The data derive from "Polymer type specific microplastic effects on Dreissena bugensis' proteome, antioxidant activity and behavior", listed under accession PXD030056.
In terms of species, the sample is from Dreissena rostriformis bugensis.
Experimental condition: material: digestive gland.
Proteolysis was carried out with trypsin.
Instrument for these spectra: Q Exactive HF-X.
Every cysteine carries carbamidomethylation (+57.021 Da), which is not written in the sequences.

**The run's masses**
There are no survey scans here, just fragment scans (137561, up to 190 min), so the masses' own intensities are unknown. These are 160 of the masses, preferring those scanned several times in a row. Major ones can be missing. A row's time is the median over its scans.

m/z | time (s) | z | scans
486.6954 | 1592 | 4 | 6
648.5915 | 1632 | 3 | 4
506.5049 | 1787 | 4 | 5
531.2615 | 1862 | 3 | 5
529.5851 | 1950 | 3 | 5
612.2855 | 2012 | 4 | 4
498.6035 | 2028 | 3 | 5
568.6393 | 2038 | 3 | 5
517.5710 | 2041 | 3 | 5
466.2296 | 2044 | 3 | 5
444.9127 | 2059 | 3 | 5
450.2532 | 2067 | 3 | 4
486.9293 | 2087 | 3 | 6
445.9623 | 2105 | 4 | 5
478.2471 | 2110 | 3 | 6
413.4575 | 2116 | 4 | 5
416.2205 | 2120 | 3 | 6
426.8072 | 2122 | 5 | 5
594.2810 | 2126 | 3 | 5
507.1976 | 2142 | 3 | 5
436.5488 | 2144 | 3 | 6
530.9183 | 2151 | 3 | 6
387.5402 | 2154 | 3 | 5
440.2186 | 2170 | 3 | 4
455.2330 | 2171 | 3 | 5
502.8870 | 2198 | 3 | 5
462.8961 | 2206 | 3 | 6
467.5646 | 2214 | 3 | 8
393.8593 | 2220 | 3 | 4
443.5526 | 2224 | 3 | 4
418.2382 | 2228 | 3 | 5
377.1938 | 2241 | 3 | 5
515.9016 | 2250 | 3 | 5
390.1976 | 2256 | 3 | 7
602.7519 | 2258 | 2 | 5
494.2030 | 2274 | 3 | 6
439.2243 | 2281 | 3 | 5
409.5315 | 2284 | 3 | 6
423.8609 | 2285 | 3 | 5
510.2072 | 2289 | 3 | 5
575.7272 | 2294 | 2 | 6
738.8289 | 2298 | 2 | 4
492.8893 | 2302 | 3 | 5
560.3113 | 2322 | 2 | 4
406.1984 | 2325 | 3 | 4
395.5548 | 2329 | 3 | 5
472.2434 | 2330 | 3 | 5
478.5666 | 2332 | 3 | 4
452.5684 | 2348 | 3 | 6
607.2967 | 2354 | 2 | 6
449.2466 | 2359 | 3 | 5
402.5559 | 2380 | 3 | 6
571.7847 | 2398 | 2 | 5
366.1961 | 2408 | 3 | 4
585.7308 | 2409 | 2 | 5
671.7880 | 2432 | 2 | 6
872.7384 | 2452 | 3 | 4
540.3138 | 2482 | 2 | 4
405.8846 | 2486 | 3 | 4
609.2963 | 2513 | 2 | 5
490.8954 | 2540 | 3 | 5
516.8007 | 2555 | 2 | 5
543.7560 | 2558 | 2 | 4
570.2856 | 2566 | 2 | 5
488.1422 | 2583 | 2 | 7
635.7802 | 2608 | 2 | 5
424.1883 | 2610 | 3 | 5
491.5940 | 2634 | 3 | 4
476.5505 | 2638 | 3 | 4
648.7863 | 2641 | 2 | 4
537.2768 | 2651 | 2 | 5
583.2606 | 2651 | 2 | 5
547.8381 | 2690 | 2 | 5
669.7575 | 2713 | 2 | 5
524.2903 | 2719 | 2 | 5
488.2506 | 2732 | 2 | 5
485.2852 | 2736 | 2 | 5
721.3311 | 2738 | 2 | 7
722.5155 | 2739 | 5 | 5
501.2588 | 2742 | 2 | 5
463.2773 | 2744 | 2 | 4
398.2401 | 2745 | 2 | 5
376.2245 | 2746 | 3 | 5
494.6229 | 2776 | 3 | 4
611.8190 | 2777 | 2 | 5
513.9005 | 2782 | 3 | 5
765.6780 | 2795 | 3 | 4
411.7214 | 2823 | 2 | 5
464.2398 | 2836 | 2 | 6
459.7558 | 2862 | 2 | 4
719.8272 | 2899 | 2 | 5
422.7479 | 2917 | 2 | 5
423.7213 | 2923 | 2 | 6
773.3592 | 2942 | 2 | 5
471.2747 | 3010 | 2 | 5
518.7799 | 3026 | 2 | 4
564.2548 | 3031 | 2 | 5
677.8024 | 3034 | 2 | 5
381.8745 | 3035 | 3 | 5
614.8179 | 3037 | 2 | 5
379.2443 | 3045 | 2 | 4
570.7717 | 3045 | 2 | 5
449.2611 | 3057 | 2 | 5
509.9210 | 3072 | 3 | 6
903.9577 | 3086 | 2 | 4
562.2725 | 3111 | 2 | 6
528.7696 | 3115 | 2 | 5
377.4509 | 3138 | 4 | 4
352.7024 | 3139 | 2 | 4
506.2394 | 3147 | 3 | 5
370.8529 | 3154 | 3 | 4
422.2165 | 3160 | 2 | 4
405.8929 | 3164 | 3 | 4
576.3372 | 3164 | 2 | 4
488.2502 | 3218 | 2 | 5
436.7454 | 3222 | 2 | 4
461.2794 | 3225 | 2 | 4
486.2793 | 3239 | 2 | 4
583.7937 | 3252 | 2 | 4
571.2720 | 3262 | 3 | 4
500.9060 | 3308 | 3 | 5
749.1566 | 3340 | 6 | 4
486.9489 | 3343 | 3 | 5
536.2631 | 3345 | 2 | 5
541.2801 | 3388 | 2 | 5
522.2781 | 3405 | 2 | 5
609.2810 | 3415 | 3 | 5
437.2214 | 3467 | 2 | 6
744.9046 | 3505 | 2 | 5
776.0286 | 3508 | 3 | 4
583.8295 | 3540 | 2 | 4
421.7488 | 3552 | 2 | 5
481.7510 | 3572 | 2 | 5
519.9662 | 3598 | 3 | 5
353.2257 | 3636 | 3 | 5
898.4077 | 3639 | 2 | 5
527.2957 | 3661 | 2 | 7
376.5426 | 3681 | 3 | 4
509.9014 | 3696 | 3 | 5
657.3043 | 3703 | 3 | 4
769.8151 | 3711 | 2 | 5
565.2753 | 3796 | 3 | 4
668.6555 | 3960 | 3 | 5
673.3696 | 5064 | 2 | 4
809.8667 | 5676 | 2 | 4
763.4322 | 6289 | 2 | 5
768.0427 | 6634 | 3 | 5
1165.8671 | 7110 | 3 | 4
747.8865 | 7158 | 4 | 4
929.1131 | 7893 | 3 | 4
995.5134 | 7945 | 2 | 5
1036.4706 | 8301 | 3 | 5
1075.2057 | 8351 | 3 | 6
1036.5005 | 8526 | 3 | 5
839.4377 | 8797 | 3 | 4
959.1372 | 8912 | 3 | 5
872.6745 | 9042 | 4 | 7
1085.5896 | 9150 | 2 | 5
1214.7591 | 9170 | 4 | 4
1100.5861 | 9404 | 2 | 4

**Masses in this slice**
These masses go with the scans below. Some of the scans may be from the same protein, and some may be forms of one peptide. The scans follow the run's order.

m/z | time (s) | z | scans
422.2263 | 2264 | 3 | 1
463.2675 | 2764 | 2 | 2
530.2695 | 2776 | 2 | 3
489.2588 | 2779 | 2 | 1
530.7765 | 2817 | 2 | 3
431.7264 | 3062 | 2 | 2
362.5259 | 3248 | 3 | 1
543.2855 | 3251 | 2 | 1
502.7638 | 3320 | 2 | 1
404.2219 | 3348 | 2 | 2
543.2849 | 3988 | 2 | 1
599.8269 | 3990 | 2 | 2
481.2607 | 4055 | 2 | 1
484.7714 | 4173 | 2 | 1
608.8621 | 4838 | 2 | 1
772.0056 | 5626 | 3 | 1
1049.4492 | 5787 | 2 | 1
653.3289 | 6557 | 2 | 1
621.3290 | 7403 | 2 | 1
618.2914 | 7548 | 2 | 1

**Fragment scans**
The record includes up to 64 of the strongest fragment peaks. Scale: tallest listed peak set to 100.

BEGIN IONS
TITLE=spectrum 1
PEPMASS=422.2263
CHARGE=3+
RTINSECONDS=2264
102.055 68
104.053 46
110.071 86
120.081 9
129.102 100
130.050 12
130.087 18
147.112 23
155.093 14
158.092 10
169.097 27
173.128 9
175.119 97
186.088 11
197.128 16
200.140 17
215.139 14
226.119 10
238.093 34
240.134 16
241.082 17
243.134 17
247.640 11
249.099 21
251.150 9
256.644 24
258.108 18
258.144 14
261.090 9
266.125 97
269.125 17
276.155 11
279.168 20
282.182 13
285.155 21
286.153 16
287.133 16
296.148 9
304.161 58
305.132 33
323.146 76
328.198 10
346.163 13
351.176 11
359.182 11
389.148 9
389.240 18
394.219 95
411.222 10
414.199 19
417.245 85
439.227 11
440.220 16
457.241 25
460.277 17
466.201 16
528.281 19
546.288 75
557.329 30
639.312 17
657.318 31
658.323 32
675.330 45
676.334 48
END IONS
Labelled peaks: 102.055 imm(E), 110.071 imm(H), 129.102 y_1-H2O, 130.087 y_1-NH3, 147.112 y_1, 238.093 b_2, 258.144 y_2-H2O, 276.155 y_2, 279.168 y_5++, 346.163 b_6-NH3++, 351.176 b_3, 389.240 y_3, 460.277 y_4, 466.201 b_4, 557.329 y_5
Match: [Carbamyl]-GHLDKNPALEK
Match probability: 80%
Next best: anything else (confidence 20%)

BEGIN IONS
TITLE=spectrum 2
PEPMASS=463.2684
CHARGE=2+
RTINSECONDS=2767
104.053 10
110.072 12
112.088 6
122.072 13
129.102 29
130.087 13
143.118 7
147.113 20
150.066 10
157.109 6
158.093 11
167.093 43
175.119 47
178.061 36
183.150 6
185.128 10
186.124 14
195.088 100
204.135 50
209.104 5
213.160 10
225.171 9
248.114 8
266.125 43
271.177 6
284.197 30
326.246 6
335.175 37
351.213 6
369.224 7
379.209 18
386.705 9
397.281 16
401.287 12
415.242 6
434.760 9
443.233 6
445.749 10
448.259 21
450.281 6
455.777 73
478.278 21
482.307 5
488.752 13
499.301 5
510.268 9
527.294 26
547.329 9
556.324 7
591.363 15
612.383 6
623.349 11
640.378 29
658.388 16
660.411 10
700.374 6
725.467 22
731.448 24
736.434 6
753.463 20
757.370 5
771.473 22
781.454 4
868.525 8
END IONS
Labelled peaks: 104.053 imm(M), 110.072 imm(H), 129.102 y_1-H2O, 130.087 y_1-NH3, 147.113 y_1, 167.093 a_2, 185.128 internal-AI, 186.124 y_2-H2O, 195.088 b_2, 204.135 y_2, 209.104 internal-HA, 213.160 internal-IV, 248.114 b_3-H2O, 266.125 b_3, 284.197 internal-AIV, 326.246 internal-IVL, 335.175 y_3, 351.213 a_4, 379.209 b_4, 397.281 internal-AIVL, 434.760 y_8++, 448.259 y_4, 450.281 a_5, 478.278 b_5, 547.329 y_5, 591.363 b_6, 660.411 y_6, 731.448 y_7
Match: GHAIVLMGK
Match probability: 99%
Next best: none close

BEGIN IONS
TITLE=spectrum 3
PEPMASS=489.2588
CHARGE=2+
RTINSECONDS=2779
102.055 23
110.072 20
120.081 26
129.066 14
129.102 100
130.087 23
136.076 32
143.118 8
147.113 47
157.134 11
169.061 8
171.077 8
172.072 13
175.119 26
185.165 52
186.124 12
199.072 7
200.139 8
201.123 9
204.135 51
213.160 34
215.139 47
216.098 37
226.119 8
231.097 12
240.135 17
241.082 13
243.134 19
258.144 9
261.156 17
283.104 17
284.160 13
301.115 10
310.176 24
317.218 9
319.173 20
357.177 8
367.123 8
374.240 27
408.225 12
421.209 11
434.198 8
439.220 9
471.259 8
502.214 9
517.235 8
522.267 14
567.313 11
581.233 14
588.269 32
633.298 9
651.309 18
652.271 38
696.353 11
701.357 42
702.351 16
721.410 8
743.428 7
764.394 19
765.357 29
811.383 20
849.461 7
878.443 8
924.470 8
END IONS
Labelled peaks: 175.119 y_1, 185.165 a_2, 213.160 b_2, 319.173 y_3, 434.198 y_4, 517.235 y_5-CH4SO, 581.233 y_5, 652.271 y_6, 701.357 y_7-CH4SO, 765.357 y_7, 878.443 y_8
Match: VLIAM[Oxidation]DGSR
Match probability: 99%
Next best: none close

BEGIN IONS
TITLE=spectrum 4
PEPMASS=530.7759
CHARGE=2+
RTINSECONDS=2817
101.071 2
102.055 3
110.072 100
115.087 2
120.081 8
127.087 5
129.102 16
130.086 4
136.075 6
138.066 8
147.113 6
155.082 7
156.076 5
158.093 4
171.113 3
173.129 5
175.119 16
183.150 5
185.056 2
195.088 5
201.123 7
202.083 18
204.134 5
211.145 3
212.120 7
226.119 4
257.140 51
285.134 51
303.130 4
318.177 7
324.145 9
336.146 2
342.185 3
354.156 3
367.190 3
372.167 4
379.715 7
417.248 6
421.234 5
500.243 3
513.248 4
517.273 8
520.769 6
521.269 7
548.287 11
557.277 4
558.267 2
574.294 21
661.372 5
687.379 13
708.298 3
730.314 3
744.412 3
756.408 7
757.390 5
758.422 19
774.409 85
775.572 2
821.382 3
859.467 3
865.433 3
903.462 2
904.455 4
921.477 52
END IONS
Labelled peaks: 110.072 imm(H), 120.081 imm(F), 127.087 internal-GP-CO, 155.082 internal-GP, 158.093 y_1-NH3, 171.113 internal-LG, 173.129 internal-SL-CO, 175.119 y_1, 201.123 internal-SL, 226.119 internal-GPA, 257.140 a_2, 285.134 b_2, 354.156 b_3-H2O, 372.167 b_3, 500.243 y_5-NH3, 517.273 y_5, 520.769 p-H2O++, 521.269 p-H2O++ 13C, 574.294 y_6, 687.379 y_7, 757.390 y_8-NH3, 774.409 y_8, 903.462 y_9-H2O, 904.455 y_9-NH3, 921.477 y_9
Match: HFSLGPASSR with an M+2 precursor
Match probability: 99%
Next best: none close

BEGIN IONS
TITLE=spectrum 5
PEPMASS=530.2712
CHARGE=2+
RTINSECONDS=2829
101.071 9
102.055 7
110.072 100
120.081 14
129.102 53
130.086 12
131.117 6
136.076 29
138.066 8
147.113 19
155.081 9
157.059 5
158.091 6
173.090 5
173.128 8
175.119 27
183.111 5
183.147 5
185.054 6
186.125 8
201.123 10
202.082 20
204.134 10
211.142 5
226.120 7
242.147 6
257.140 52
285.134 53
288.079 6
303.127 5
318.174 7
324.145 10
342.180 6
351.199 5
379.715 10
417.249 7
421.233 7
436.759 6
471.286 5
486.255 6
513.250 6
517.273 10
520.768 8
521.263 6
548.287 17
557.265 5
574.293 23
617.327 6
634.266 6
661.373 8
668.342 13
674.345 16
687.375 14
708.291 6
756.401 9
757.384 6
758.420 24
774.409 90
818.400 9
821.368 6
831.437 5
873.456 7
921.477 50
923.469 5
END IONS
Labelled peaks: 110.072 imm(H), 120.081 imm(F), 155.081 internal-GP, 158.091 y_1-NH3, 173.128 internal-SL-CO, 175.119 y_1, 183.111 internal-SL-H2O, 201.123 internal-SL, 226.120 internal-GPA, 257.140 a_2, 285.134 b_2, 517.273 y_5, 520.768 p-H2O++, 521.263 p-NH3++, 557.265 y_6-NH3, 574.293 y_6, 687.375 y_7, 756.401 y_8-H2O, 757.384 y_8-NH3, 774.409 y_8, 921.477 y_9
Match: HFSLGPASSR with an M+1 precursor
Match probability: 99%
Next best: none close

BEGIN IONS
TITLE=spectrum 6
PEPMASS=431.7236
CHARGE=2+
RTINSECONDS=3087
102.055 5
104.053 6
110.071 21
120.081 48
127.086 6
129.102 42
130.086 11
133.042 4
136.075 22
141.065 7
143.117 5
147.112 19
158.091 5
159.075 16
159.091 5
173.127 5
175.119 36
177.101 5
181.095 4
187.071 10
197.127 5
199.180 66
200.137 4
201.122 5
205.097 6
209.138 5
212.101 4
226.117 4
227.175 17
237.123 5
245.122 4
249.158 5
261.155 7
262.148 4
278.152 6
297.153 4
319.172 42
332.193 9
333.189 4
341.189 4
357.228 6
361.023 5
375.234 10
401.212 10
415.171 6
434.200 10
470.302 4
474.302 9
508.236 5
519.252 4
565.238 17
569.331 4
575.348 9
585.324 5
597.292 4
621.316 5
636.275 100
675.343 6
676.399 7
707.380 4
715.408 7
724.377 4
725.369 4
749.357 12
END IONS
Against scan 3, the neutral mass is about 115.07 Da lighter. Recurring here: scan 3's y_1, y_3 and y_4.
Labelled peaks: 104.053 imm(M), 158.091 y_1-NH3, 175.119 y_1, 199.180 a_2, 227.175 b_2, 245.122 y_2-NH3, 262.148 y_2, 319.172 y_3, 434.200 y_4, 565.238 y_5, 636.275 y_6, 749.357 y_7
Match: LIAMDGSR
Match probability: 99%
Next best: none close

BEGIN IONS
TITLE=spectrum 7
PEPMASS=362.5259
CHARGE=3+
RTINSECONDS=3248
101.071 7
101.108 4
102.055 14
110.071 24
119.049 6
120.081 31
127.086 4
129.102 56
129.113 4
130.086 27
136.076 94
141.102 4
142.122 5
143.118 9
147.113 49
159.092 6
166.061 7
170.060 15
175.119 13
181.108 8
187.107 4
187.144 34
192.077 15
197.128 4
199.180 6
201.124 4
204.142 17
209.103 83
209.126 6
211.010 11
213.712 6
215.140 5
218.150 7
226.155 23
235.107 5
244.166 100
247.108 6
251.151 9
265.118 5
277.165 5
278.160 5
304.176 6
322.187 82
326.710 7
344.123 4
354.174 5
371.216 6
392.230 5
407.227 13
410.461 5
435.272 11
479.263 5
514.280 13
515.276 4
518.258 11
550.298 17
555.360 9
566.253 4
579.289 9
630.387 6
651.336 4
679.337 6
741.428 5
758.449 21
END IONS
Labelled peaks: 101.108 imm(K), 102.055 imm(E), 110.071 imm(H), 129.102 y_1-H2O, 130.086 y_1-NH3, 136.076 imm(Y), 147.113 y_1, 181.108 a_2, 209.103 b_2, 226.155 y_2-H2O, 244.166 y_2, 251.151 internal-HL, 304.176 b_3-H2O, 322.187 b_3, 407.227 y_3, 435.272 b_4, 479.263 internal-HLLD, 518.258 y_4-H2O, 550.298 b_5, 679.337 b_6
Match: AHLLDEYPK
Match probability: 99%
Next best: none close

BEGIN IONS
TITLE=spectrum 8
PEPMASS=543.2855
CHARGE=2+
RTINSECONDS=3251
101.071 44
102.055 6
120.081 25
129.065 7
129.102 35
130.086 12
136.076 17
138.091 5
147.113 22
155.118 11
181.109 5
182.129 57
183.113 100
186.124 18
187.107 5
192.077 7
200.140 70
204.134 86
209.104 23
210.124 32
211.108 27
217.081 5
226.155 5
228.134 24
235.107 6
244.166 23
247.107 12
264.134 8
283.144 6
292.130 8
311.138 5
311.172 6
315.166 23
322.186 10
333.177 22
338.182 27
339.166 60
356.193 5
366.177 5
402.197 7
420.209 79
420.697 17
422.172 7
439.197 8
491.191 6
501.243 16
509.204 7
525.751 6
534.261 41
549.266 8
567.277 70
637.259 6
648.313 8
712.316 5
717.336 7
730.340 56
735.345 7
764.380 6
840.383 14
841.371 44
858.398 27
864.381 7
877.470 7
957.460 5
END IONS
The same neutral mass as scan 7, at another charge and at about the same time. Shared peaks include scan 7's b_2, b_3, y_1 and y_2.
Labelled peaks: 102.055 imm(E), 129.102 y_1-H2O, 130.086 y_1-NH3, 136.076 imm(Y), 147.113 y_1, 181.109 a_2, 209.104 b_2, 226.155 y_2-H2O, 244.166 y_2, 322.186 b_3, 764.380 y_6, 877.470 y_7
Match: AHLLDEYPK
Match probability: 50%
Next best: anything else (confidence 50%)

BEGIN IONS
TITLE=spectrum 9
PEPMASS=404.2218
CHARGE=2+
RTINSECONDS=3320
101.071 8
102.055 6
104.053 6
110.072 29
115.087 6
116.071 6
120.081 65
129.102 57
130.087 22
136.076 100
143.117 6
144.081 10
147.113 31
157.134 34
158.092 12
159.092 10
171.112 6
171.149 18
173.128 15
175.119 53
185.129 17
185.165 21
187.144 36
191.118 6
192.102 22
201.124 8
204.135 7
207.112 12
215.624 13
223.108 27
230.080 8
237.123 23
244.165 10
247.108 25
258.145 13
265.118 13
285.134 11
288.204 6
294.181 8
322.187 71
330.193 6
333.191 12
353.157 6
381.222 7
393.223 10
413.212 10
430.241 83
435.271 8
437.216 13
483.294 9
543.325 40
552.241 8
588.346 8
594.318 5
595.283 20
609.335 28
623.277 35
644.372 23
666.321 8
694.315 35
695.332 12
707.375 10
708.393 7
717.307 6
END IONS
Labelled peaks: 136.076 imm(Y), 158.092 y_1-NH3, 175.119 y_1, 207.112 y_4-NH3++, 215.624 y_4++, 237.123 a_2, 247.108 b_2-H2O, 265.118 b_2, 333.191 y_3, 413.212 y_4-NH3, 430.241 y_4, 543.325 y_5, 644.372 y_6
Match: YTLPTGR
Match probability: 98%
Next best: none close

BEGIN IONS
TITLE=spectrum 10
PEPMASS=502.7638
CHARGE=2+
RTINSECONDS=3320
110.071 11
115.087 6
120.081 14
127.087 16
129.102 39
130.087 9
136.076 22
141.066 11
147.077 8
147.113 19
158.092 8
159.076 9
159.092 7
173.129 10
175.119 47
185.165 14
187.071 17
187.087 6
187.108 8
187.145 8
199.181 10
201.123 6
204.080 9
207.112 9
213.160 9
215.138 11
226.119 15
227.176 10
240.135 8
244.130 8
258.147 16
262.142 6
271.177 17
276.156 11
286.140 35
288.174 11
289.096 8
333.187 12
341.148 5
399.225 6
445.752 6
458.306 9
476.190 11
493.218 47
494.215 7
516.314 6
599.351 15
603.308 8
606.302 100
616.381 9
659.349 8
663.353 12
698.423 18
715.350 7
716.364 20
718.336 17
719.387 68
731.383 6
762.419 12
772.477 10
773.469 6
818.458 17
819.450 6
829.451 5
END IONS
Labelled peaks: 158.092 y_1-NH3, 159.076 a_2, 175.119 y_1, 185.165 internal-VI-CO, 187.071 b_2, 199.181 internal-II-CO, 213.160 internal-VI, 227.176 internal-II, 258.147 a_3, 286.140 b_3, 333.187 y_3, 399.225 b_4, 476.190 y_4-NH3, 493.218 y_4, 606.302 y_5, 719.387 y_6, 818.458 y_7
Match: ADVIICGTR
Match probability: 95%
Next best: none close

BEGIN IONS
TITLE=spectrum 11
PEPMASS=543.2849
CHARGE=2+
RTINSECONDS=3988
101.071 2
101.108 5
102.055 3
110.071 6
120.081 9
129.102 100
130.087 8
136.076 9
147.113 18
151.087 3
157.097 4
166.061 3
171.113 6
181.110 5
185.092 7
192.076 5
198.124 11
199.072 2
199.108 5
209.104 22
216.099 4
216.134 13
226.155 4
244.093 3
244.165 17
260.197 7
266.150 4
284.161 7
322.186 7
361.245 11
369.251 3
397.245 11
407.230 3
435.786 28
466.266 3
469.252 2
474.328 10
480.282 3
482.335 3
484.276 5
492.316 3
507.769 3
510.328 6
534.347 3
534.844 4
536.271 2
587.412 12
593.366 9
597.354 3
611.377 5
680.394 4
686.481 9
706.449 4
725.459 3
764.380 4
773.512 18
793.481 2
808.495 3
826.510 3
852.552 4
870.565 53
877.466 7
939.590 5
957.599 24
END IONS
The same neutral mass as scan 7, in a different charge state, but 12 min later. The peaks in common include scan 7's b_2, b_3, y_1, y_2 and y_3.
Labelled peaks: 101.108 imm(K), 102.055 imm(E), 110.071 imm(H), 129.102 y_1-H2O, 130.087 y_1-NH3, 136.076 imm(Y), 147.113 y_1, 181.110 a_2, 209.104 b_2, 226.155 y_2-H2O, 244.165 y_2, 322.186 b_3, 407.230 y_3, 507.769 y_8++, 536.271 y_4, 764.380 y_6, 877.466 y_7
Match: AHLLDEYPK
Match probability: 99%
Next best: none close

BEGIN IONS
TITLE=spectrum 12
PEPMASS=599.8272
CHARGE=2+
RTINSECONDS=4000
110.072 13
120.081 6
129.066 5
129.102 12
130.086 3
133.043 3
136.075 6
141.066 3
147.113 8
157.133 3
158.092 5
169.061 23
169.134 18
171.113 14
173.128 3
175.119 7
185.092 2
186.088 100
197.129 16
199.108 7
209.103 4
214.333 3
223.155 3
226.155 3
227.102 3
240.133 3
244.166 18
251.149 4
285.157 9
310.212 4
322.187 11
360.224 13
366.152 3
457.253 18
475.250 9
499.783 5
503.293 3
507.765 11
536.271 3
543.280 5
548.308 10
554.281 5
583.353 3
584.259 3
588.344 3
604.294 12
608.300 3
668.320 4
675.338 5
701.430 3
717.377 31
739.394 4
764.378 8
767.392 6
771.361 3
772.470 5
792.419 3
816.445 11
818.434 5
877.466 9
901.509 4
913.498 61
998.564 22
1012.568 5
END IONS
Relative to scan 7, the neutral mass is about 113.08 Da heavier. Shared peaks include that scan's y_1 and y_2. Moved by the same mass: scan 7's b_2 to 322.187 (b_3 here), b_6 to 792.419 (b_7 here).
Labelled peaks: 110.072 imm(H), 129.102 y_1-H2O, 130.086 y_1-NH3, 136.075 imm(Y), 147.113 y_1, 157.133 a_2, 226.155 y_2-H2O, 244.166 y_2, 322.187 b_3, 507.765 y_8++, 536.271 y_4, 543.280 y_9++, 764.378 y_6, 792.419 b_7, 877.466 y_7
Match: IAHLLDEYPK
Match probability: 99%
Next best: none close
Probably co-isolated: NNHFAISTPSTEQYKGDGIASR/4 at m/z 599.04, with 175.119 y_1, 366.152 b_3, 503.293 y_5, 584.259 b_5, 675.338 y_7

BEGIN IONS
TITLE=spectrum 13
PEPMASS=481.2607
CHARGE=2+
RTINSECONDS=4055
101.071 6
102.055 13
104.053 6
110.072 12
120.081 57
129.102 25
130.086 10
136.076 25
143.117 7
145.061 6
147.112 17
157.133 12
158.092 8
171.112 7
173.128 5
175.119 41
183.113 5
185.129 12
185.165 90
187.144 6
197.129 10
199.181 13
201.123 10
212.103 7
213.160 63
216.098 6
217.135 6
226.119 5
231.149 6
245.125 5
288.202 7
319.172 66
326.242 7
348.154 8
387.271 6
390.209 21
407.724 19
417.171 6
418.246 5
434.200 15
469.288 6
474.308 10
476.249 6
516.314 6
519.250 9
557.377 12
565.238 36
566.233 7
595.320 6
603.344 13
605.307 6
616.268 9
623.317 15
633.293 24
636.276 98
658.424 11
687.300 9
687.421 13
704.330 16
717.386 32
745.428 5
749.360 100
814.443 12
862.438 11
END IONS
Against scan 3, the neutral mass is about 16.00 Da lighter. The peaks in common include that scan's b_2, y_1, y_3 and y_4. Moved by the same mass: that scan's y_5 to 565.238, y_6 to 636.276, y_7 to 749.360, y_8 to 862.438.
Labelled peaks: 104.053 imm(M), 145.061 internal-GS, 157.133 internal-IA-CO, 158.092 y_1-NH3, 175.119 y_1, 185.129 internal-IA, 185.165 a_2, 213.160 b_2, 245.125 y_2-NH3, 319.172 y_3, 326.242 b_3, 417.171 y_4-NH3, 434.200 y_4, 565.238 y_5, 636.276 y_6, 749.360 y_7, 862.438 y_8
Match: VLIAMDGSR
Match probability: 99%
Next best: none close

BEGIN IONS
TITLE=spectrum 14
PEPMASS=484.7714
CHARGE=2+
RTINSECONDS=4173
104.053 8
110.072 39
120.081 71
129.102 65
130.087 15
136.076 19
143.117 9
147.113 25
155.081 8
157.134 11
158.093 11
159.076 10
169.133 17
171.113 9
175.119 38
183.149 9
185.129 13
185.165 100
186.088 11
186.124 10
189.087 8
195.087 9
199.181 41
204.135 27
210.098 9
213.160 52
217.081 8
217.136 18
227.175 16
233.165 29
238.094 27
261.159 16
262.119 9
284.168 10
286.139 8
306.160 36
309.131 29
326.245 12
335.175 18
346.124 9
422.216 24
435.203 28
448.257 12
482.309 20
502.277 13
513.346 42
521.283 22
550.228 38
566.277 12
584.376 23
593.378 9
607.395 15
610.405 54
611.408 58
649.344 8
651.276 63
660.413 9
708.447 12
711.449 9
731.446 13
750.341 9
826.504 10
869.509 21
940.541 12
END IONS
Against scan 2, the neutral mass is about 43.01 Da heavier. The peaks in common include that scan's y_1, y_2, y_3, y_4, y_6 and y_7. Moved by the same mass: scan 2's b_2 to 238.094, b_3 to 309.131, b_4 to 422.216, b_5 to 521.283.
Labelled peaks: 104.053 imm(M), 110.072 imm(H), 129.102 y_1-H2O, 130.087 y_1-NH3, 147.113 y_1, 186.124 y_2-H2O, 204.135 y_2, 210.098 a_2, 238.094 b_2, 309.131 b_3, 335.175 y_3, 422.216 b_4, 448.257 y_4, 521.283 b_5, 660.413 y_6, 731.446 y_7
Match: [Carbamyl]-GHAIVLMGK
Match probability: 80%
Next best: anything else (confidence 20%)

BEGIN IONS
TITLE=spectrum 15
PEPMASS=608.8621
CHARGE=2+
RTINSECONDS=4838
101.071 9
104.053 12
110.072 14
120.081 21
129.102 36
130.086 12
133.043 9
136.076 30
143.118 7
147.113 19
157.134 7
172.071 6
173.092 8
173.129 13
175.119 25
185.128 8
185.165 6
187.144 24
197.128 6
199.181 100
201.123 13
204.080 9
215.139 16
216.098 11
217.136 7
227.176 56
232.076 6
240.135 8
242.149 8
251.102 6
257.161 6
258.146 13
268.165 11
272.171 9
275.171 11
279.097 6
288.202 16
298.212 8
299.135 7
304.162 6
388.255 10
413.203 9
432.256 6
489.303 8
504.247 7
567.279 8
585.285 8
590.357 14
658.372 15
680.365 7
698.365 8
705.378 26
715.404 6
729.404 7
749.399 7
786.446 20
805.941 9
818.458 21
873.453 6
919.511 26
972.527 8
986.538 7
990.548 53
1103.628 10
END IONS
Labelled peaks: 101.071 imm(Q), 129.102 y_1-H2O, 130.086 y_1-NH3, 147.113 y_1, 157.134 internal-LA-CO, 173.092 internal-AT, 185.128 internal-LA, 187.144 internal-TI-CO, 197.128 internal-TI-H2O, 199.181 a_2, 215.139 internal-TI, 227.176 b_2, 242.149 internal-LQ, 257.161 y_2-H2O, 258.146 y_2-NH3, 275.171 y_2, 298.212 b_3, 388.255 y_3, 489.303 y_4, 590.357 y_5, 705.378 y_6, 818.458 y_7, 919.511 y_8, 972.527 y_9-H2O, 990.548 y_9, 1103.628 y_10
Match: ILATIDTTLQK
Match probability: 99%
Next best: none close

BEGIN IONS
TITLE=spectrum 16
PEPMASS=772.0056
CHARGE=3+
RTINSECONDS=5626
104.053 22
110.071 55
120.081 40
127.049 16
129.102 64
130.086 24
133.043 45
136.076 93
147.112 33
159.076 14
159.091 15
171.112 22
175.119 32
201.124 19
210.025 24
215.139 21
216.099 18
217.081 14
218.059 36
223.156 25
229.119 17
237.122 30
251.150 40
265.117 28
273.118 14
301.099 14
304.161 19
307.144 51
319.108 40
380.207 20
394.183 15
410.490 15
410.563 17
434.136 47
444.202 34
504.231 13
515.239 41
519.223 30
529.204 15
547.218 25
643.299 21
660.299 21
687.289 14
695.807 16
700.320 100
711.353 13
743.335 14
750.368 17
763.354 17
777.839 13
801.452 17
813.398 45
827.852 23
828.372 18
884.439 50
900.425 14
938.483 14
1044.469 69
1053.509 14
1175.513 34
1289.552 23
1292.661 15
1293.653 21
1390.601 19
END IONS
Labelled peaks: 104.053 imm(M), 110.071 imm(H), 129.102 y_1-H2O, 130.086 y_1-NH3, 133.043 a_1, 136.076 imm(Y), 147.112 y_1, 159.076 internal-GT, 171.112 internal-LG, 201.124 internal-DL-CO, 215.139 internal-IT, 216.099 internal-TN, 217.081 internal-TD, 218.059 b_2, 229.119 internal-DL, 237.122 internal-TY-CO, 265.117 internal-TY, 301.099 b_3-H2O, 307.144 y_2, 319.108 b_3, 394.183 internal-GQAH, 434.136 b_4, 444.202 y_3, 515.239 y_4, 519.223 a_5, 529.204 b_5-H2O, 547.218 b_5, 643.299 y_5, 660.299 b_6, 687.289 y_12-NH3++, 695.807 y_12++, 700.320 y_6, 743.335 b_7-H2O, 813.398 y_7, 827.852 y_14++, 884.439 y_8, 1044.469 y_9, 1175.513 y_10, 1289.552 y_11, 1390.601 y_12
Match: CGTDLITYTNMCALGQAHCK
Match probability: 99%
Next best: none close

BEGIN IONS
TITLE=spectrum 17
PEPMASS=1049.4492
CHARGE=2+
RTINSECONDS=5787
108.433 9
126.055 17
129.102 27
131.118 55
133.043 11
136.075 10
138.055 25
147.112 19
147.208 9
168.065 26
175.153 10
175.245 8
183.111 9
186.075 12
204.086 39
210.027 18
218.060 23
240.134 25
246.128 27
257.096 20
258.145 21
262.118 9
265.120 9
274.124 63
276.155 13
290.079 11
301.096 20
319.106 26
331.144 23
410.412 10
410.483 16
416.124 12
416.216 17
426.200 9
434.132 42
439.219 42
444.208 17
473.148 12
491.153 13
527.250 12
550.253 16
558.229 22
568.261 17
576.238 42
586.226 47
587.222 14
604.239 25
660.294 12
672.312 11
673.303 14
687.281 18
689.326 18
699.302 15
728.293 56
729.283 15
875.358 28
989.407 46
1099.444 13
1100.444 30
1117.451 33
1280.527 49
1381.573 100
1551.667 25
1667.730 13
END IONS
Labelled peaks: 129.102 y_1-H2O, 133.043 imm(C(cam)), 136.075 imm(Y), 147.112 y_1, 218.060 internal-CG, 246.128 a_2, 258.145 y_2-H2O, 262.118 internal-NF, 265.120 internal-TY, 274.124 b_2, 276.155 y_2, 290.079 internal-CE, 301.096 internal-CGT-H2O, 319.106 internal-CGT, 331.144 b_3, 434.132 internal-CGTD, 439.219 y_3, 550.253 y_4-H2O, 568.261 y_4, 586.226 b_6-H2O, 604.239 b_6, 728.293 y_5, 875.358 y_6, 989.407 y_7, 1099.444 y_8-H2O, 1100.444 y_8-NH3, 1117.451 y_8, 1280.527 y_9, 1381.573 y_10, 1551.667 y_12
Match: ICGTDGITYQNFCEYEK
Match probability: 99%
Next best: none close

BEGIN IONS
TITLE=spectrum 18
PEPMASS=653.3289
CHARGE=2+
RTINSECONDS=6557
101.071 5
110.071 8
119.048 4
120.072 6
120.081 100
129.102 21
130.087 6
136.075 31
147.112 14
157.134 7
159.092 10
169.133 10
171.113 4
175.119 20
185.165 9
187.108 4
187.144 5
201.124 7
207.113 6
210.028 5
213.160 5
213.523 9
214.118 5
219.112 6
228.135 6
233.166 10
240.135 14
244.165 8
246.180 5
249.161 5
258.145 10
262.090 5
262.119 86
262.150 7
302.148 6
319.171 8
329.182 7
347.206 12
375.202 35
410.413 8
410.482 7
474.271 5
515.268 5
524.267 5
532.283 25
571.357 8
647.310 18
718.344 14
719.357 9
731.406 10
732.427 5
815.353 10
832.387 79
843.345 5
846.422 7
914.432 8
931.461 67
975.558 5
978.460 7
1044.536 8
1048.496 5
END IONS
Labelled peaks: 120.081 imm(F), 175.119 y_1, 185.165 internal-IV-CO, 213.160 internal-IV, 214.118 internal-VN, 262.119 b_2, 262.150 y_2, 302.148 y_3-NH3, 319.171 y_3, 347.206 a_3, 375.202 b_3, 474.271 b_4, 532.283 y_5, 647.310 y_6, 718.344 y_7, 815.353 y_8-NH3, 832.387 y_8, 914.432 y_9-NH3, 931.461 y_9, 1044.536 y_10
Match: [Carbamyl]-AFIVNADNVGSR
Match probability: 85%
Next best: anything else (confidence 15%)

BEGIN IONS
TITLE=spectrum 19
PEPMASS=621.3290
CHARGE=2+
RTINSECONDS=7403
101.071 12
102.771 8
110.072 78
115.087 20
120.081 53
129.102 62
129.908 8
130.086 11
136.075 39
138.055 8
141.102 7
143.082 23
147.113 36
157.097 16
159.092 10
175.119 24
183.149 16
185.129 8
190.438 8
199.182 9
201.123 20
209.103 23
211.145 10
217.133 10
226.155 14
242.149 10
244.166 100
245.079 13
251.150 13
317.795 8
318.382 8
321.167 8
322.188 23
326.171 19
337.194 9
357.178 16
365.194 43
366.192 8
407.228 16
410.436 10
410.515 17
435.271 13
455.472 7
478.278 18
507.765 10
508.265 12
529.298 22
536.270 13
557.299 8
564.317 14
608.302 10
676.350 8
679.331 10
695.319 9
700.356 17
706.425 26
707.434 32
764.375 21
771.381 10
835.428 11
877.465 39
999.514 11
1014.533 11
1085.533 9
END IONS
Compared with scan 12, this peptide measures about 43.00 Da heavier. Recurring here: scan 12's y_1, y_2, y_4, y_6, y_7 and y_8++. Shifted by that mass: that scan's b_3 to 365.194, b_7 to 835.428.
Labelled peaks: 110.072 imm(H), 129.102 a_1, 130.086 y_1-NH3, 136.075 imm(Y), 147.113 y_1, 157.097 b_1, 209.103 internal-AH, 226.155 y_2-H2O, 244.166 y_2, 245.079 internal-DE, 251.150 internal-HL, 322.188 internal-AHL, 337.194 a_3, 365.194 b_3, 407.228 y_3, 435.271 internal-AHLL, 478.278 b_4, 507.765 y_8++, 508.265 y_8++ 13C, 536.270 y_4, 764.375 y_6, 835.428 b_7, 877.465 y_7, 1014.533 y_8
Match: [Carbamyl]-IAHLLDEYPK
Match probability: 90%
Next best: none close

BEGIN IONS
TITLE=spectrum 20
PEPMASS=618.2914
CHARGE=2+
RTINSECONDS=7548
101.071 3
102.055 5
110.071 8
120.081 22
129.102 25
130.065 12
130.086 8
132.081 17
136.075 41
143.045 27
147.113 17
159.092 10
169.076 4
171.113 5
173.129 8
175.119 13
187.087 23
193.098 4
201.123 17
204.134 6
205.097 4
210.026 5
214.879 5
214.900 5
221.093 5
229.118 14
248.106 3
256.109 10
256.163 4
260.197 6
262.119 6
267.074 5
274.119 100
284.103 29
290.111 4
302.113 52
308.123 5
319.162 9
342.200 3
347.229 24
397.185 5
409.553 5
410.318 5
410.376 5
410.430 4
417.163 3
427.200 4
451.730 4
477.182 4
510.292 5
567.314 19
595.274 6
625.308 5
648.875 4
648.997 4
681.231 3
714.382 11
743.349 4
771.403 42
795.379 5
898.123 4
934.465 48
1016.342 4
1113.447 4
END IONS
Labelled peaks: 120.081 imm(F), 129.102 y_1-H2O, 130.086 y_1-NH3, 136.075 imm(Y), 147.113 y_1, 159.092 imm(W), 173.129 internal-SL-CO, 193.098 internal-YG-CO, 201.123 internal-SL, 205.097 internal-GF, 221.093 internal-YG, 260.197 y_2, 262.119 internal-GFG, 274.119 a_2, 284.103 b_2-H2O, 290.111 internal-GYS-H2O, 302.113 b_2, 308.123 internal-GYS, 347.229 y_3, 510.292 y_4, 567.314 y_5, 714.382 y_6, 771.403 y_7, 934.465 y_8
Match: DWYGFGYSLK
Match probability: 99%
Next best: none close

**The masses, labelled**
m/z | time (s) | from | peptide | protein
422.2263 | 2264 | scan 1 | [Carbamyl]-GHLDKNPALEK (uncertain) | Large ribosomal subunit protein uL10 (A0A9D4HD77), if the peptide is right
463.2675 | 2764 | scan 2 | GHAIVLMGK | Large ribosomal subunit protein uL10 (A0A9D4HD77)
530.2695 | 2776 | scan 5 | HFSLGPASSR with an M+1 precursor | Fibrinogen C-terminal domain-containing protein (A0A9D4H5L2)
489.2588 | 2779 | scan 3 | VLIAM[Oxidation]DGSR | UspA domain-containing protein (A0A9D4MQH6)
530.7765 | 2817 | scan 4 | HFSLGPASSR with an M+2 precursor | Fibrinogen C-terminal domain-containing protein (A0A9D4H5L2)
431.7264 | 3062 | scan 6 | LIAMDGSR | UspA domain-containing protein (A0A9D4MQH6)
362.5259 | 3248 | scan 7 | AHLLDEYPK | Large ribosomal subunit protein uL10 (A0A9D4HD77)
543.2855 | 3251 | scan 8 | AHLLDEYPK (uncertain) | Large ribosomal subunit protein uL10 (A0A9D4HD77), if the peptide is right
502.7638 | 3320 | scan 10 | ADVIICGTR | UspA domain-containing protein (A0A9D4MQH6)
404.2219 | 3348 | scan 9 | YTLPTGR | Fibrinogen C-terminal domain-containing protein (A0A9D4H5L2)
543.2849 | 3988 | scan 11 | AHLLDEYPK | Large ribosomal subunit protein uL10 (A0A9D4HD77)
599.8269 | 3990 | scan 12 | IAHLLDEYPK | Large ribosomal subunit protein uL10 (A0A9D4HD77)
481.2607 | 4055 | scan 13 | VLIAMDGSR | UspA domain-containing protein (A0A9D4MQH6)
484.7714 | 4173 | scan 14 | [Carbamyl]-GHAIVLMGK (uncertain) | Large ribosomal subunit protein uL10 (A0A9D4HD77), if the peptide is right
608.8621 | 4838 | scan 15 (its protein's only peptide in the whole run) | ILATIDTTLQK | SH3 domain-containing protein (A0A9D4JES6) (rests on one peptide)
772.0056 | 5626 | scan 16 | CGTDLITYTNMCALGQAHCK | Kazal-like domain-containing protein (A0A9D4H4P7)
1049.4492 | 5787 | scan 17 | ICGTDGITYQNFCEYEK | Kazal-like domain-containing protein (A0A9D4H4P7)
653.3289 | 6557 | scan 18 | [Carbamyl]-AFIVNADNVGSR | Large ribosomal subunit protein uL10 (A0A9D4HD77)
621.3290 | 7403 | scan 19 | [Carbamyl]-IAHLLDEYPK | Large ribosomal subunit protein uL10 (A0A9D4HD77)
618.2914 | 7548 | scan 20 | DWYGFGYSLK | Fibrinogen C-terminal domain-containing protein (A0A9D4H5L2)

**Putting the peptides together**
- Scans 2, 7, 11, 12, 18 and 19: 4 peptides of Large ribosomal subunit protein uL10 (DPMN_072991, A0A9D4HD77, Dreissena polymorpha). These scans cover residues 17-38 and 49-57 of its 77 residues. Scans 1, 8 and 14 may belong here too.
- Scans 3, 6, 10 and 13: 3 peptides of UspA domain-containing protein (DPMN_004530, A0A9D4MQH6, Dreissena polymorpha). These scans cover residues 9-17 and 112-120 of its 171 residues.
- Scans 4, 5, 9 and 20: 3 peptides of Fibrinogen C-terminal domain-containing protein (DPMN_129886, A0A9D4H5L2, Dreissena polymorpha). These scans cover residues 173-182, 234-240 and 262-271 of its 280 residues.
- Scans 16 and 17: 2 peptides of Kazal-like domain-containing protein (DPMN_131497, A0A9D4H4P7, Dreissena polymorpha). These scans cover residues 45-64 and 117-133 of its 151 residues.